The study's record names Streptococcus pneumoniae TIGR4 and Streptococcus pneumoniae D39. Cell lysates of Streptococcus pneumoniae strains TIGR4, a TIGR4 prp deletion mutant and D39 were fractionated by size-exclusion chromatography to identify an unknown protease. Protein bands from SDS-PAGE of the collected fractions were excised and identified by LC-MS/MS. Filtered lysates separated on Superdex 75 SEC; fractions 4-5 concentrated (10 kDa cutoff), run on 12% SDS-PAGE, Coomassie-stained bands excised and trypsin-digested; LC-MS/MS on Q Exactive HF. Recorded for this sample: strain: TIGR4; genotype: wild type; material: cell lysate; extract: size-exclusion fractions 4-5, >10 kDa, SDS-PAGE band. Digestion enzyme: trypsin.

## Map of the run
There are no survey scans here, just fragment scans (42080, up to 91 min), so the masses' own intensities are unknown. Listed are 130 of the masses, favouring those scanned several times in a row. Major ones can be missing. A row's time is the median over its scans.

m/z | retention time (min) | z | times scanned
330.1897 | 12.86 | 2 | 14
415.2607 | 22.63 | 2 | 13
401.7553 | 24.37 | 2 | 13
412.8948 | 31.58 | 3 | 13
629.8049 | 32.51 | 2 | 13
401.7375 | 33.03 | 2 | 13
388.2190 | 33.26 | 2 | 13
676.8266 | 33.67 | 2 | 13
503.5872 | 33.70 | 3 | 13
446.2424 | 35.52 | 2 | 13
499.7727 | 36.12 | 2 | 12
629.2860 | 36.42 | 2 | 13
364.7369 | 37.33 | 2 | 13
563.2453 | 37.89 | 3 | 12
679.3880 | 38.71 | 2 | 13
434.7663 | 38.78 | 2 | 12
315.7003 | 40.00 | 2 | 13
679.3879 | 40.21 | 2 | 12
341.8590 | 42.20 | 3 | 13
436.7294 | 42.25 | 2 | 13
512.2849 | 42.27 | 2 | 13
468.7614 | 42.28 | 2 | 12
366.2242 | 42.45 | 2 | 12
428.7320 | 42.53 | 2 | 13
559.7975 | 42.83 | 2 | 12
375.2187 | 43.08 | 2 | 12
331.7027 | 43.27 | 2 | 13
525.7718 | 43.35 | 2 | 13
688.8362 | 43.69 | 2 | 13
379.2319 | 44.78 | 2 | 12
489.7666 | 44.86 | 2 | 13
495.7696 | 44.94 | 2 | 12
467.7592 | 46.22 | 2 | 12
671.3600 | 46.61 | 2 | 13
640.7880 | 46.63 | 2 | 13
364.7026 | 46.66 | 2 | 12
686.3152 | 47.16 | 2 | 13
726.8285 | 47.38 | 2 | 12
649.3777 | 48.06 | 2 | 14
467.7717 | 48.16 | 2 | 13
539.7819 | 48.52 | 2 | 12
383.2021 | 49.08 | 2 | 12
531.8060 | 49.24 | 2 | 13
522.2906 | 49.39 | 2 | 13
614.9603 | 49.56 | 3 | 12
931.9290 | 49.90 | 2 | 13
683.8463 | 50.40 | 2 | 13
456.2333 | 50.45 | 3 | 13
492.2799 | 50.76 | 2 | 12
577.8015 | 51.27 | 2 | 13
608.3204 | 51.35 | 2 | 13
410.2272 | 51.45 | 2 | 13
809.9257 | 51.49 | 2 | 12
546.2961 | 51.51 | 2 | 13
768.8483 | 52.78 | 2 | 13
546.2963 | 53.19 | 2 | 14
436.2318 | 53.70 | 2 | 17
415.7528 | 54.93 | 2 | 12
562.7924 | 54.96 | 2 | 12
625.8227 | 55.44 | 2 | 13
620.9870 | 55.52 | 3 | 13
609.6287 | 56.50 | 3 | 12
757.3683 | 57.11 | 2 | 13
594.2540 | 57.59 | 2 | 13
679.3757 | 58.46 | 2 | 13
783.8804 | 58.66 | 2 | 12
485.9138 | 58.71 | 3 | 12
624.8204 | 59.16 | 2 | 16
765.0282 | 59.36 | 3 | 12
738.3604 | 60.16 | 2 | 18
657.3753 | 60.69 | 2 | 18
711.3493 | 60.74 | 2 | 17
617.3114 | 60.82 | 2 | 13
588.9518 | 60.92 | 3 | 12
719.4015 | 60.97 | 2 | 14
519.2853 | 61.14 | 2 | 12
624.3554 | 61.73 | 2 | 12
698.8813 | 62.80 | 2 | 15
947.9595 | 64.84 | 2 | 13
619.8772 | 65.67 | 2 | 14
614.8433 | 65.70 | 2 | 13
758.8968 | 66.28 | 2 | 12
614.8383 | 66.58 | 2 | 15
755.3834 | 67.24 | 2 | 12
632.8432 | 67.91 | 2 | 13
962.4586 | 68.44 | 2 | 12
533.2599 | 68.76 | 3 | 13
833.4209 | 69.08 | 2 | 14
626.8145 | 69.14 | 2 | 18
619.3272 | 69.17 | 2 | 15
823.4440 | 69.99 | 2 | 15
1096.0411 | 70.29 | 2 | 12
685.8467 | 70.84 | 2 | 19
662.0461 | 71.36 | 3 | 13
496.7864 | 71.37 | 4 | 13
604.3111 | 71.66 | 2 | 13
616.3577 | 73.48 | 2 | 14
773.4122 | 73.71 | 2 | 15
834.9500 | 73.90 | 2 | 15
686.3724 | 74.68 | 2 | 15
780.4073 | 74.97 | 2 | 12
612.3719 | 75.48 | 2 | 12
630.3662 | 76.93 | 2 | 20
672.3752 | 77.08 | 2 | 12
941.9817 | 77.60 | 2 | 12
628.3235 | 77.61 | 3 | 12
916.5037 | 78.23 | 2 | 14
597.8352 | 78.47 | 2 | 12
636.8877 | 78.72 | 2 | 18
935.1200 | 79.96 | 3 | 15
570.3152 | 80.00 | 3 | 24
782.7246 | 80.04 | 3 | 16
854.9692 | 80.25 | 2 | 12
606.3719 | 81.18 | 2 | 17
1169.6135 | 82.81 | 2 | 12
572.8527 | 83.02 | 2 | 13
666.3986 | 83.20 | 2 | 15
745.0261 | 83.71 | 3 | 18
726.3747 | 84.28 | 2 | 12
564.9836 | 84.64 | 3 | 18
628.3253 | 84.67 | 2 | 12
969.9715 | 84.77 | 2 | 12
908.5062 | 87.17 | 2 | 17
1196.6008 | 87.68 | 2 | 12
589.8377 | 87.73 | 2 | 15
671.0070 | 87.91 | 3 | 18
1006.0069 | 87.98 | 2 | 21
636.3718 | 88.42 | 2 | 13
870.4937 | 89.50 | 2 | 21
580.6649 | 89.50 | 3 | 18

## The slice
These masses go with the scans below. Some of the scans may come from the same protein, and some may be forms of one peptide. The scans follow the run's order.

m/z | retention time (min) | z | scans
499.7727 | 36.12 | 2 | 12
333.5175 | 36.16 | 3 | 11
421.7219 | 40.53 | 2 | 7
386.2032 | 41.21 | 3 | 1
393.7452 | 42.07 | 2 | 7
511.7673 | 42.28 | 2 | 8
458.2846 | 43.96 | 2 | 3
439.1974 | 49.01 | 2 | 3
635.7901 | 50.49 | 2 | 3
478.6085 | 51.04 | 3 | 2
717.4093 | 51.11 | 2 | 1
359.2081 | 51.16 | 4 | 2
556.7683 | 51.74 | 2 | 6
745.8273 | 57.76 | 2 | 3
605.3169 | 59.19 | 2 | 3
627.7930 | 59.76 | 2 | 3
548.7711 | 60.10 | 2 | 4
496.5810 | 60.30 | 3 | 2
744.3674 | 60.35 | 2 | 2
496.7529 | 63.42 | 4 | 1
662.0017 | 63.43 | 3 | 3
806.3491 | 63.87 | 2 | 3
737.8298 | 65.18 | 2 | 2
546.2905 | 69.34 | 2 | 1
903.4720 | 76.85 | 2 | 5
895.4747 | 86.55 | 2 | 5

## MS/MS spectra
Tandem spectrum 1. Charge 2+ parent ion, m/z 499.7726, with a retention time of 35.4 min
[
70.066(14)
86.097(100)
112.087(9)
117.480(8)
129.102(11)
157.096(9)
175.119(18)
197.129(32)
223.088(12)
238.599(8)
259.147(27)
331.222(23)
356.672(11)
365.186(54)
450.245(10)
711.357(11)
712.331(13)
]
Peptide: VGIPDADRR
Certainty: near certain
Ions assigned:
70.066	immonium P
86.097	immonium L/I
112.087	immonium R-NH3
129.102	a2
157.096	b2
175.119	y1
259.147	y4 2+
331.222	y2
356.672	y6-NH3 2+
365.186	y6 2+
450.245	y8 2+
711.357	y6-H2O
712.331	y6-NH3

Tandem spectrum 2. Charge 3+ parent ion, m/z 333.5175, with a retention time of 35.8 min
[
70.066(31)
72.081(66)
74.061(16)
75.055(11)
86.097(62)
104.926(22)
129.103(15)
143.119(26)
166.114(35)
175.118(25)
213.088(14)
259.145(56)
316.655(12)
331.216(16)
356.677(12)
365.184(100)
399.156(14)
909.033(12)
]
The same neutral mass as scan 1, at another charge and at about the same time. Shared peaks include that scan's y1, y2, y4 2+ and y6 2+.
Peptide: VGIPDADRR
Certainty: near certain
Ions assigned:
70.066	immonium P
72.081	immonium V
86.097	immonium L/I
129.103	a2
166.114	y2 2+
175.118	y1
259.145	y4 2+
316.655	y5 2+
331.216	y2
356.677	y6-NH3 2+
365.184	y6 2+

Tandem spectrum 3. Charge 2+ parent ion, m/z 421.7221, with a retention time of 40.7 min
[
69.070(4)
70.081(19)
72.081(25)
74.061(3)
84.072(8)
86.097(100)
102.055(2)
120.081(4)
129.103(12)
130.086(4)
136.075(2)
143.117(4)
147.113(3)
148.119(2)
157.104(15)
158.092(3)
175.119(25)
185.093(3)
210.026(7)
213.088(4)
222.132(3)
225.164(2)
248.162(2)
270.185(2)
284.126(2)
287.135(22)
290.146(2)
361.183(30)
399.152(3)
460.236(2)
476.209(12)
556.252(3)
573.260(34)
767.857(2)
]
Peptide: VGIPDADR
Certainty: near certain
Ions assigned:
72.081	immonium V
86.097	immonium L/I
129.103	a2
158.092	y1-NH3
175.119	y1
185.093	PD-CO internal
213.088	PD internal
284.126	PDA internal
287.135	y5 2+
290.146	y2
361.183	y3
399.152	PDAD internal
476.209	y4
573.260	y5

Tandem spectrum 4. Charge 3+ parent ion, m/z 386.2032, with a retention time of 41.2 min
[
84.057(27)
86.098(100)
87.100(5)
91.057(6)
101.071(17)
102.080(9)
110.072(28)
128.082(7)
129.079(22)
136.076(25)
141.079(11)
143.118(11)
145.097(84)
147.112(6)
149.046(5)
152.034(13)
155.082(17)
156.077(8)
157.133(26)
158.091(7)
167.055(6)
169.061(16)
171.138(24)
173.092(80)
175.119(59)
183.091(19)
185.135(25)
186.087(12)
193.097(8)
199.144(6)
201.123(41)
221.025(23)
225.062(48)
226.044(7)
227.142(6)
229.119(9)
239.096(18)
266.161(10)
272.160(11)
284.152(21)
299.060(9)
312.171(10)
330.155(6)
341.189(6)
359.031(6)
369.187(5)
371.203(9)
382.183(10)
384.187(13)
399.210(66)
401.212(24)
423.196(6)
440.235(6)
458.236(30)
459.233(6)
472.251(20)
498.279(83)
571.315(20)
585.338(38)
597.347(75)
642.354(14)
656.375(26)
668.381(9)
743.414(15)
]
Peptide: GQDLTALSSHK
Certainty: near certain
Ions assigned:
86.098	immonium L/I
87.100	immonium L/I 13C
101.071	immonium Q
110.072	immonium H
147.112	y1
158.091	a2
169.061	b2-NH3
186.087	b2
266.161	y2-H2O
371.203	y3
458.236	y4
571.315	y5
642.354	y6
743.414	y7
Apparently also in the isolation window: IALAPER, 2+, precursor 385.23. Ions: y1 175.119, y3 401.212, y4 472.251, y5 585.338, y6 656.375

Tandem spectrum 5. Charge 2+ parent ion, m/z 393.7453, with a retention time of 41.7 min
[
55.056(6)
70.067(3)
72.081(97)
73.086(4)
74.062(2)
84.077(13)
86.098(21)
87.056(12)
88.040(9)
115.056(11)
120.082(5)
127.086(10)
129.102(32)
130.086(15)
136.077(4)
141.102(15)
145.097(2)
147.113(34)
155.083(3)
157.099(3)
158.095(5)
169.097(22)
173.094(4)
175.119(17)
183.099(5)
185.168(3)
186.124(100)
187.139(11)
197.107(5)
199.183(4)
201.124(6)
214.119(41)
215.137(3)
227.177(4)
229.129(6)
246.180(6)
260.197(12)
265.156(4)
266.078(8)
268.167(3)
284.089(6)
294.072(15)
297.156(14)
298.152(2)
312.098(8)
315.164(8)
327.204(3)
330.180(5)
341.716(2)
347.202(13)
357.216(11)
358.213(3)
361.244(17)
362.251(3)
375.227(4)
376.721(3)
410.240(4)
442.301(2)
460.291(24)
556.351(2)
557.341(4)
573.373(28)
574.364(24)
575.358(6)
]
Peptide: NVILTAR
Certainty: likely
Ions assigned:
72.081	immonium V
73.086	immonium V 13C
74.062	immonium T
86.098	immonium L/I
87.056	a1
145.097	TA-CO internal
155.083	TA-H2O internal
158.095	y1-NH3
173.094	TA internal
175.119	y1
186.124	a2
199.183	IL-CO internal
214.119	b2
215.137	LT internal
227.177	IL internal
229.129	y2-NH3
327.204	b3
330.180	y3-NH3
347.202	y3
460.291	y4
556.351	y5-NH3
573.373	y5

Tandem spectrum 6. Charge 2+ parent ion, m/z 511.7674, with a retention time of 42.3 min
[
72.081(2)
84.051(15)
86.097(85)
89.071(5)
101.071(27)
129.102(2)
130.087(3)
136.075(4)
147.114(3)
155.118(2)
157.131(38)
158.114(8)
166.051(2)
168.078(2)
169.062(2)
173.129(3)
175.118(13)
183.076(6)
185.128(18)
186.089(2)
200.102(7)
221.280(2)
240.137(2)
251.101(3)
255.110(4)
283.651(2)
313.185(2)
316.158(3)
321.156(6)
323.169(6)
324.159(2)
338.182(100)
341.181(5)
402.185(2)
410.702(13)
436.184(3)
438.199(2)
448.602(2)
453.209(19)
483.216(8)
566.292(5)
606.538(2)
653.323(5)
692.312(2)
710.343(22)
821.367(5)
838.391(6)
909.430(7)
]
Peptide: IAQGSIDYR
Certainty: near certain
Ions assigned:
86.097	immonium L/I
101.071	immonium Q
136.075	immonium Y
157.131	a2
175.118	y1
185.128	b2
186.089	QG internal
200.102	AQ internal
283.651	y4 2+
313.185	b3
321.156	y2-NH3
338.182	y2
410.702	y7-H2O 2+
436.184	y3-NH3
453.209	y3
566.292	y4
653.323	y5
710.343	y6
821.367	y7-NH3
838.391	y7
909.430	y8

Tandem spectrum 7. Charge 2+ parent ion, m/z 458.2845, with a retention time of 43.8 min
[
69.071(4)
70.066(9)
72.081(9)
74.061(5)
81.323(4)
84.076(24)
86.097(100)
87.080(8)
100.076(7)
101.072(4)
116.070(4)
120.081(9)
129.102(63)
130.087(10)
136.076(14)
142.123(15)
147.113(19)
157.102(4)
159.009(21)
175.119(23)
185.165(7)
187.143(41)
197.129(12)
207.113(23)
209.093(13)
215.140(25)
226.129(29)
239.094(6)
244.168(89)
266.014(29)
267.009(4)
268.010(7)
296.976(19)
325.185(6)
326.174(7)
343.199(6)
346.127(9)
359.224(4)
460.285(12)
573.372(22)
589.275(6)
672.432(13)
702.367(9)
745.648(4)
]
Peptide: DKVLTAIR
Certainty: very likely
Ions assigned:
72.081	immonium V
74.061	immonium T
86.097	immonium L/I
175.119	y1
325.185	b3-H2O
326.174	b3-NH3
343.199	b3
460.285	y4
573.372	y5
672.432	y6

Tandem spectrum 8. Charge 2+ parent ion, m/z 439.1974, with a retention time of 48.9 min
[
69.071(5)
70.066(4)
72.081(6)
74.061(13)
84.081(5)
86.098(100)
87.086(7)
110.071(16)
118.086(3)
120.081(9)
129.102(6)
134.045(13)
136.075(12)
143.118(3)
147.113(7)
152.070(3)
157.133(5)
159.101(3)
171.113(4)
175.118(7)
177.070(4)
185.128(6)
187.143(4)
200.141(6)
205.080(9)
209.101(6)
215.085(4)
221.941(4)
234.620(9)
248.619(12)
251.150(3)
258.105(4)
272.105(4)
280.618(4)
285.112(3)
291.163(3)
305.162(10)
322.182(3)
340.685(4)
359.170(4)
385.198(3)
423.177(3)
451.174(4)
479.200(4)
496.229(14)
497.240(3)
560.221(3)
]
Peptide: M(+15.99)GFAHLAD
Certainty: long shot
Ions assigned:
86.098	immonium L/I
110.071	immonium H
120.081	immonium F
134.045	y1
157.133	LA-CO internal
177.070	a2
185.128	LA internal
205.080	y2
209.101	AH internal
251.150	HL internal
280.618	b5 2+
359.170	b4-CH4SO
423.177	b4
496.229	b5-CH4SO
560.221	b5

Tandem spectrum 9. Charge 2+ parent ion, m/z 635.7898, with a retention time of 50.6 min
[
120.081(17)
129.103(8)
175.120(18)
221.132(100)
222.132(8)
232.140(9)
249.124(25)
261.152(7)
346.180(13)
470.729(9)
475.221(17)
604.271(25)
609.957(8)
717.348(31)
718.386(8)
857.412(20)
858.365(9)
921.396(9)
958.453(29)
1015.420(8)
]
Peptide: TFTGM(+15.99)LEENGR
Certainty: near certain
Ions assigned:
120.081	immonium F
175.120	y1
221.132	a2
232.140	y2
249.124	b2
346.180	y3
475.221	y4
604.271	y5
717.348	y6
857.412	y8-CH4SO
921.396	y8
958.453	y9-CH4SO

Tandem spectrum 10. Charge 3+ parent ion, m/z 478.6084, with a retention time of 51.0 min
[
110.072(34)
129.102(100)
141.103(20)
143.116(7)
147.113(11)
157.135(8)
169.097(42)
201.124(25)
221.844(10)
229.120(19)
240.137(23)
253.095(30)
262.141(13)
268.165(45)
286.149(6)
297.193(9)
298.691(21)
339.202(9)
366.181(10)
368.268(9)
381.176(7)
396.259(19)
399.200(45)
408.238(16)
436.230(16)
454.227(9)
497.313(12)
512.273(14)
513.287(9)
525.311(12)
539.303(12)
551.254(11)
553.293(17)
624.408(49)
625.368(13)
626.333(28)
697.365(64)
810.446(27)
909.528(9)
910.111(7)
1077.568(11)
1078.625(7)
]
Peptide: VEKPAVIANLHDK
Certainty: near certain
Ions assigned:
110.072	immonium H
129.102	y1-H2O
147.113	y1
201.124	a2
229.120	b2
262.141	y2
268.165	PAV internal
297.193	KPA internal
339.202	b3-H2O
366.181	LHD internal
396.259	KPAV internal
399.200	y3
436.230	ANLH internal
497.313	a5
512.273	y4
525.311	b5
539.303	y10 2+
626.333	y5
697.365	y6
810.446	y7
909.528	y8

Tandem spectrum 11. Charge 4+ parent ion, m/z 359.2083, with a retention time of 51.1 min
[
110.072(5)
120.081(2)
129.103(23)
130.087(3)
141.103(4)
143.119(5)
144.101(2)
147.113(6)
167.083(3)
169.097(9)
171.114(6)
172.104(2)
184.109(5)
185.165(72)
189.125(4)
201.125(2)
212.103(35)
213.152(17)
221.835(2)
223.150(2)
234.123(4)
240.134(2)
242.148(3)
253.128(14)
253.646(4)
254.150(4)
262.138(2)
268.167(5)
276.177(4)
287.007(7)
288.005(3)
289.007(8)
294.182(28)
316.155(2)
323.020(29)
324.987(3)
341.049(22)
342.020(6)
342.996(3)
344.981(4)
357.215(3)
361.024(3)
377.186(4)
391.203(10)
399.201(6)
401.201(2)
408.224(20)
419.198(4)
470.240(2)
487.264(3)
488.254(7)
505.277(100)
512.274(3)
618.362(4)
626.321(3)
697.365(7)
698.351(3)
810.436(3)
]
The same neutral mass as scan 10, in a different charge state and at about the same time. Recurring here: that scan's y1, y2, y3, y4, y5, y6 and y7.
Peptide: VEKPAVIANLHDK
Certainty: very likely
Ions assigned:
110.072	immonium H
129.103	y1-H2O
130.087	y1-NH3
147.113	y1
201.125	a2
254.150	b5-H2O 2+
262.138	y2
357.215	b3
399.201	y3
512.274	y4
626.321	y5
697.365	y6
810.436	y7

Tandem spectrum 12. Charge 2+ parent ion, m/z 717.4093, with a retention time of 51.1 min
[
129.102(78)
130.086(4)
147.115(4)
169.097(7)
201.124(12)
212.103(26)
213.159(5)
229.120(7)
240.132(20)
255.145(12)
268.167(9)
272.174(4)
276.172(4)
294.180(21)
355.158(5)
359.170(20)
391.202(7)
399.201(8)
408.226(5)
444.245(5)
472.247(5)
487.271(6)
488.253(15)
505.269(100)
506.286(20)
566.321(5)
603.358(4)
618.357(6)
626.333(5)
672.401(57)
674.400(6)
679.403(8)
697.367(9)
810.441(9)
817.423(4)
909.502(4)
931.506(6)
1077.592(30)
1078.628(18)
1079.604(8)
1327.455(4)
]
Same neutral mass as scan 11, at another charge and at about the same time. Recurring here: that scan's y1, y3, y5, y6 and y7.
Peptide: VEKPAVIANLHDK
Certainty: near certain
Ions assigned:
129.102	y1-H2O
130.086	y1-NH3
147.115	y1
201.124	a2
229.120	b2
399.201	y3
603.358	y11 2+
626.333	y5
697.367	y6
810.441	y7
909.502	y8
1077.592	y10

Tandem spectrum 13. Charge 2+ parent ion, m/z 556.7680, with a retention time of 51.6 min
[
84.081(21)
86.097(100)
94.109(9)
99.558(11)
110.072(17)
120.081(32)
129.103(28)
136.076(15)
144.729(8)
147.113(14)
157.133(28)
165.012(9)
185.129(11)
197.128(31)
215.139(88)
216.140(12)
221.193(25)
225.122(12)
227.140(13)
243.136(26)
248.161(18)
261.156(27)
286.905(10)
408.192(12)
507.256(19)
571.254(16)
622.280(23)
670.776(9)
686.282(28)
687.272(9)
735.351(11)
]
Peptide: ELAIDYM(+15.99)NK
Certainty: near certain
Ions assigned:
84.081	immonium K-NH3
86.097	immonium L/I
129.103	y1-H2O
136.076	immonium Y
147.113	y1
157.133	LA-CO internal
185.129	LA internal
215.139	a2
225.122	b2-H2O
243.136	b2
261.156	y2
408.192	y3
507.256	y4-CH4SO
571.254	y4
622.280	y5-CH4SO
686.282	y5

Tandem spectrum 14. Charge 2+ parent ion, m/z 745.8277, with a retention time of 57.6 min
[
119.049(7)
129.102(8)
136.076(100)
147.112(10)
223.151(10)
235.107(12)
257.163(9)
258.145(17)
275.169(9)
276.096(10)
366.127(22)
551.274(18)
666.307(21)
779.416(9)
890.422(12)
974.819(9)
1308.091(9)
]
Peptide: SDYAM(+15.99)QIDFEQK
Certainty: very likely
Ions assigned:
129.102	y1-H2O
136.076	immonium Y
147.112	y1
235.107	YA internal
258.145	y2-NH3
275.169	y2
366.127	b3
551.274	y4
666.307	y5
890.422	y7-NH3

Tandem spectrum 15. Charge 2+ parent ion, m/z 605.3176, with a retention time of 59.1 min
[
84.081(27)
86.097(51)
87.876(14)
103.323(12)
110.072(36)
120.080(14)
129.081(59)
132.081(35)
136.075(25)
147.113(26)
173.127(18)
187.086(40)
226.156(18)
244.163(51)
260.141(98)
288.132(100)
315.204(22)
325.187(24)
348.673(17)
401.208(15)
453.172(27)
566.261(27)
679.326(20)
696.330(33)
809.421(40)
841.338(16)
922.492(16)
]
Peptide: TWLLHEDAPK
Certainty: near certain
Ions assigned:
84.081	immonium K-NH3
86.097	immonium L/I
110.072	immonium H
147.113	y1
226.156	y2-H2O
244.163	y2
260.141	a2
288.132	b2
315.204	y3
348.673	y6 2+
453.172	HEDA internal
696.330	y6
809.421	y7
922.492	y8

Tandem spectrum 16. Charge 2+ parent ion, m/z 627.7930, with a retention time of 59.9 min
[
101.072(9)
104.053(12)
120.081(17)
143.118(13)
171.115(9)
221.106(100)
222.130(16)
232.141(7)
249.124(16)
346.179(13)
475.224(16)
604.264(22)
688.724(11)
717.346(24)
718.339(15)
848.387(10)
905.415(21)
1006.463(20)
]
Compared with scan 9, the neutral mass is about 15.99 Da lighter. The peaks in common include that scan's b2, y2, y3, y4, y5 and y6. Moved by the same mass: that scan's y8 to 905.415.
Peptide: TFTGMLEENGR
Certainty: near certain
Ions assigned:
104.053	immonium M
120.081	immonium F
232.141	y2
249.124	b2
346.179	y3
475.224	y4
604.264	y5
717.346	y6
848.387	y7
905.415	y8
1006.463	y9

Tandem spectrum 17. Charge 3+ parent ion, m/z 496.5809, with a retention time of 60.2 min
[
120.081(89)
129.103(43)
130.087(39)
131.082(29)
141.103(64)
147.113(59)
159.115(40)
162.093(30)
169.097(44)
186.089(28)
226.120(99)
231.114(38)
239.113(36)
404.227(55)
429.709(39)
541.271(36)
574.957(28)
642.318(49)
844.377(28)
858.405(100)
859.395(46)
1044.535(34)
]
Peptide: APQFSVSETHWAK
Certainty: very likely
Ions assigned:
120.081	immonium F
129.103	y1-H2O
130.087	y1-NH3
141.103	a2
147.113	y1
169.097	b2
226.120	PQ internal
239.113	TH internal
404.227	y3
429.709	y7 2+
858.405	y7

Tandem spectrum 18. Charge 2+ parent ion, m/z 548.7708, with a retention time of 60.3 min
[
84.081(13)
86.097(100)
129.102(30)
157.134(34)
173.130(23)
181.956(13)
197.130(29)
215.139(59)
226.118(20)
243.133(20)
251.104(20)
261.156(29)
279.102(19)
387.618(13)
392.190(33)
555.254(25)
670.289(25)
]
Relative to scan 13, this peptide measures about 15.99 Da lighter. Shared peaks include that scan's b2 and y2. Moved by the same mass: that scan's y3 to 392.190, y4 to 555.254, y5 to 670.289.
Peptide: ELAIDYMNK
Certainty: near certain
Ions assigned:
84.081	immonium K-NH3
86.097	immonium L/I
129.102	y1-H2O
215.139	a2
243.133	b2
261.156	y2
392.190	y3
555.254	y4
670.289	y5

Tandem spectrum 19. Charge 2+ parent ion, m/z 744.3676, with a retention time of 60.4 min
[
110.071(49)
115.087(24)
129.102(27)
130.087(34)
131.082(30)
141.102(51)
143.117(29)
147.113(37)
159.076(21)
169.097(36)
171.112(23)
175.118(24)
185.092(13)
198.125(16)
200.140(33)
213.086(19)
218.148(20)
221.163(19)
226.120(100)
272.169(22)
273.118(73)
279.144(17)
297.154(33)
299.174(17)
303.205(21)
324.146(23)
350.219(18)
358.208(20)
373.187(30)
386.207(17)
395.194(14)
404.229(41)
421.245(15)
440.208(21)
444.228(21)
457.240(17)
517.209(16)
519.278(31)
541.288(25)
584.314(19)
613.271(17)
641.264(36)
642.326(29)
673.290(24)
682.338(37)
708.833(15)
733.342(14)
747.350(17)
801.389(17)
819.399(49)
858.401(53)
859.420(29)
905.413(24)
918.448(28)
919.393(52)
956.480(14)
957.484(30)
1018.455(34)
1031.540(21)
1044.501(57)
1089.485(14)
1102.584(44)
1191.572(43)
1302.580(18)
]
The same neutral mass as scan 17, at another charge and at about the same time. Recurring here: scan 17's b2, y1, y3 and y7.
Peptide: APQFSVSETHWAK
Certainty: near certain
Ions assigned:
110.071	immonium H
129.102	y1-H2O
130.087	y1-NH3
141.102	a2
147.113	y1
169.097	b2
200.140	y2-H2O
218.148	y2
279.144	b3-H2O
297.154	b3
373.187	PQF internal
404.229	y3
444.228	b4
541.288	y4
642.326	y5
858.401	y7
957.484	y8
1044.501	y9
1191.572	y10
Apparently also in the isolation window: SANIALVHYTDGVK, 2+, precursor 744.40. Ions: b2 159.076, b3 273.118, b5 457.240, y5 519.278, y6 682.338, y7 819.399, y10 1102.584

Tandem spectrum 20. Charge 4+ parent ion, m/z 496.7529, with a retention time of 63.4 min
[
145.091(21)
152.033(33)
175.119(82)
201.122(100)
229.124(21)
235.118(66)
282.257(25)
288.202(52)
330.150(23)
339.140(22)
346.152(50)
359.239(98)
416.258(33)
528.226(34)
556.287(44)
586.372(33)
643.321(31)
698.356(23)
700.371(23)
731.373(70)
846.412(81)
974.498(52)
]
Peptide: GQDLTALSSHKDWEQIR
Certainty: near certain
Ions assigned:
175.119	y1
201.122	LS internal
288.202	y2
416.258	y3
556.287	y8 2+
643.321	y10 2+
731.373	y5
846.412	y6
974.498	y7

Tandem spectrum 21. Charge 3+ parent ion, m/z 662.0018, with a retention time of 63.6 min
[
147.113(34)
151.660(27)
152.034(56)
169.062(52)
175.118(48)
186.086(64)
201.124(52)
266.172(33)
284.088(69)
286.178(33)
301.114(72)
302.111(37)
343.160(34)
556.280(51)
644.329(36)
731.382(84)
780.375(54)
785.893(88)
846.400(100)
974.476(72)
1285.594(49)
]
Same neutral mass as scan 20, at another charge and at about the same time. Recurring here: that scan's y1, y5, y6 and y8 2+.
Peptide: GQDLTALSSHKDWEQIR
Certainty: very likely
Ions assigned:
169.062	b2-NH3
175.118	y1
186.086	b2
201.124	LS internal
284.088	b3-NH3
301.114	b3
302.111	DW internal
556.280	y8 2+
731.382	y5
785.893	y13 2+
846.400	y6

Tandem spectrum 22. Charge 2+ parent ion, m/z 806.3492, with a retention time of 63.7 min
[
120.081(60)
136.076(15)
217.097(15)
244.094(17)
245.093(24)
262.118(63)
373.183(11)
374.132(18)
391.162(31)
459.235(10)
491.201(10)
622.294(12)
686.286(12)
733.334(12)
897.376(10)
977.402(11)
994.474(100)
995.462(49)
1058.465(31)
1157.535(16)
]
Peptide: FNEYPFQYSGGM(+15.99)R
Certainty: very likely
Ions assigned:
120.081	immonium F
136.076	immonium Y
244.094	NE internal
245.093	b2-NH3
262.118	b2
374.132	b3-NH3
391.162	b3
622.294	y6-CH4SO
686.286	y6
994.474	y9-CH4SO
1058.465	y9
1157.535	y10-CH4SO

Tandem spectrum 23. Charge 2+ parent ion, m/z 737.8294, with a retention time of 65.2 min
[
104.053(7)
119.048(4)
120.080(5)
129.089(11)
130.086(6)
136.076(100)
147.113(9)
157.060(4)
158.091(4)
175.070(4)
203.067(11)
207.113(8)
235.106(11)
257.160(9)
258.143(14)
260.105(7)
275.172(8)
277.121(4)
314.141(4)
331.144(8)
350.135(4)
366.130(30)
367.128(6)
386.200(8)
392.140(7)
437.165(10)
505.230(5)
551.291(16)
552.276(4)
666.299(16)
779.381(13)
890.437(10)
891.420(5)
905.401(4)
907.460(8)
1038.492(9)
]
Compared with scan 14, this peptide measures about 16.00 Da lighter. The peaks in common include that scan's b3, y1, y2 and y5.
Peptide: SDYAMQIDFEQK
Certainty: near certain
Ions assigned:
104.053	immonium M
120.080	immonium F
130.086	y1-NH3
136.076	immonium Y
147.113	y1
175.070	a2
203.067	b2
207.113	YA-CO internal
235.106	YA internal
257.160	y2-H2O
258.143	y2-NH3
260.105	MQ internal
275.172	y2
277.121	FE internal
331.144	AMQ internal
350.135	DYA internal
366.130	b3
386.200	y3-H2O
437.165	b4
505.230	IDFE internal
551.291	y4
666.299	y5
779.381	y6
890.437	y7-NH3
907.460	y7
1038.492	y8

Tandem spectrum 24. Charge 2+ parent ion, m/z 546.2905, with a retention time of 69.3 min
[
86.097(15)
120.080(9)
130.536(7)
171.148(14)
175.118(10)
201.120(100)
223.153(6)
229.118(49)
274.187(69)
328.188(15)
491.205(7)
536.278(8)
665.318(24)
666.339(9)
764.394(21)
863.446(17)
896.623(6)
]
Peptide: DIVVEFDVR
Certainty: near certain
Ions assigned:
86.097	immonium L/I
120.080	immonium F
175.118	y1
201.120	a2
229.118	b2
274.187	y2
328.188	b3
536.278	y4
665.318	y5
764.394	y6
863.446	y7

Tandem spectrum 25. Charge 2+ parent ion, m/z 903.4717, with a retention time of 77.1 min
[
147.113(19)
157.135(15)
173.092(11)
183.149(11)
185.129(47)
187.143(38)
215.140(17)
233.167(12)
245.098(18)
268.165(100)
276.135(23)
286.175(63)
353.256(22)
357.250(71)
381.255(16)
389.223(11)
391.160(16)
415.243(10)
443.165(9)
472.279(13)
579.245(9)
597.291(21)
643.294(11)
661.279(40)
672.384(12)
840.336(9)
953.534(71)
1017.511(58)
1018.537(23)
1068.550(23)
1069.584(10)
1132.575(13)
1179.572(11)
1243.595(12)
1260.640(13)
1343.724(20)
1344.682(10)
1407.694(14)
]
Peptide: IATIFQDPM(+15.99)TSLDPIK
Certainty: near certain
Ions assigned:
147.113	y1
157.135	a2
173.092	AT internal
185.129	b2
187.143	TI-CO internal
215.140	TI internal
245.098	PM(+15.99) internal
268.165	b3-H2O
276.135	FQ internal
286.175	b3
357.250	y3
381.255	b4-H2O
391.160	FQD internal
472.279	y4
672.384	y6
953.534	y9-CH4SO
1017.511	y9
1132.575	y10
1243.595	y11-NH3
1407.694	y12

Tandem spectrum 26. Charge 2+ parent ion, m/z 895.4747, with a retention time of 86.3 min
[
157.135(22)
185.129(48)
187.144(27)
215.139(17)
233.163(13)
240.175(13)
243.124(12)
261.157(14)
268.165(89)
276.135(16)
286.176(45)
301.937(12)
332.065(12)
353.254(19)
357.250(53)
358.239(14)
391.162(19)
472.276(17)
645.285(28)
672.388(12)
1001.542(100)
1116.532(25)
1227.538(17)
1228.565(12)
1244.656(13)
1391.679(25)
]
Compared with scan 25, the neutral mass is about 15.99 Da lighter. Recurring here: that scan's b2, b3, y3, y4 and y6. Moved by the same mass: that scan's y12 to 1391.679.
Peptide: IATIFQDPMTSLDPIK
Certainty: very likely
Ions assigned:
157.135	a2
185.129	b2
187.144	TI-CO internal
215.139	TI internal
268.165	b3-H2O
276.135	FQ internal
286.176	b3
357.250	y3
391.162	FQD internal
472.276	y4
672.388	y6
1001.542	y9
1391.679	y12

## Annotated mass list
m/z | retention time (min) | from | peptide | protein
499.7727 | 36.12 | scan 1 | VGIPDADRR | amiE
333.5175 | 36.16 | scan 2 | VGIPDADRR | amiE
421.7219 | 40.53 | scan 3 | VGIPDADR | amiE
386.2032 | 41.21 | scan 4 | GQDLTALSSHK | amiE
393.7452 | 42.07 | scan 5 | NVILTAR (uncertain) | amiE, if the peptide is right
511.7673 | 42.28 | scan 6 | IAQGSIDYR | amiE
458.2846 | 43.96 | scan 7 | DKVLTAIR | amiE
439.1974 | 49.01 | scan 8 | M(+15.99)GFAHLAD (only a guess) | amiE, if the peptide is right
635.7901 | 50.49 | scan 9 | TFTGM(+15.99)LEENGR | amiE
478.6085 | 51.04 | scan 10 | VEKPAVIANLHDK | amiE
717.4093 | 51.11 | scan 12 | VEKPAVIANLHDK | amiE
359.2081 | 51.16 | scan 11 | VEKPAVIANLHDK | amiE
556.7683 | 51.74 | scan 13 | ELAIDYM(+15.99)NK | amiE
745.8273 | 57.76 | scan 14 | SDYAM(+15.99)QIDFEQK | amiE
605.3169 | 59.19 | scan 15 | TWLLHEDAPK | amiE
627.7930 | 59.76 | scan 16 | TFTGMLEENGR | amiE
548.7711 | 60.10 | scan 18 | ELAIDYMNK | amiE
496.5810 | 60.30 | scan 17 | APQFSVSETHWAK | amiE
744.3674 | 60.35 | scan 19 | APQFSVSETHWAK | amiE
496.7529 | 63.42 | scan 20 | GQDLTALSSHKDWEQIR | amiE
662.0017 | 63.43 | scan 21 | GQDLTALSSHKDWEQIR | amiE
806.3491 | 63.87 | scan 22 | FNEYPFQYSGGM(+15.99)R | amiE
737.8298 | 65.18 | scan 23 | SDYAMQIDFEQK | amiE
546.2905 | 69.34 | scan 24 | DIVVEFDVR | amiE
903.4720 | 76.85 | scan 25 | IATIFQDPM(+15.99)TSLDPIK | amiE
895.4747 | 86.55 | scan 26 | IATIFQDPMTSLDPIK | amiE

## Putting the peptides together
- Scans 1, 2, 3, 4, 6, 7, 9, 10, 11, 12, 13, 14, 15, 16, 17, 18, 19, 20, 21, 22, 23, 24, 25 and 26: 15 peptides of Oligopeptide transport ATP-binding protein AmiE (amiE, P0A2U8). These scans cover residues 13-29, 57-93, 97-112, 135-165 and 296-343 of its 355 residues. Scans 5 and 8 may belong here too.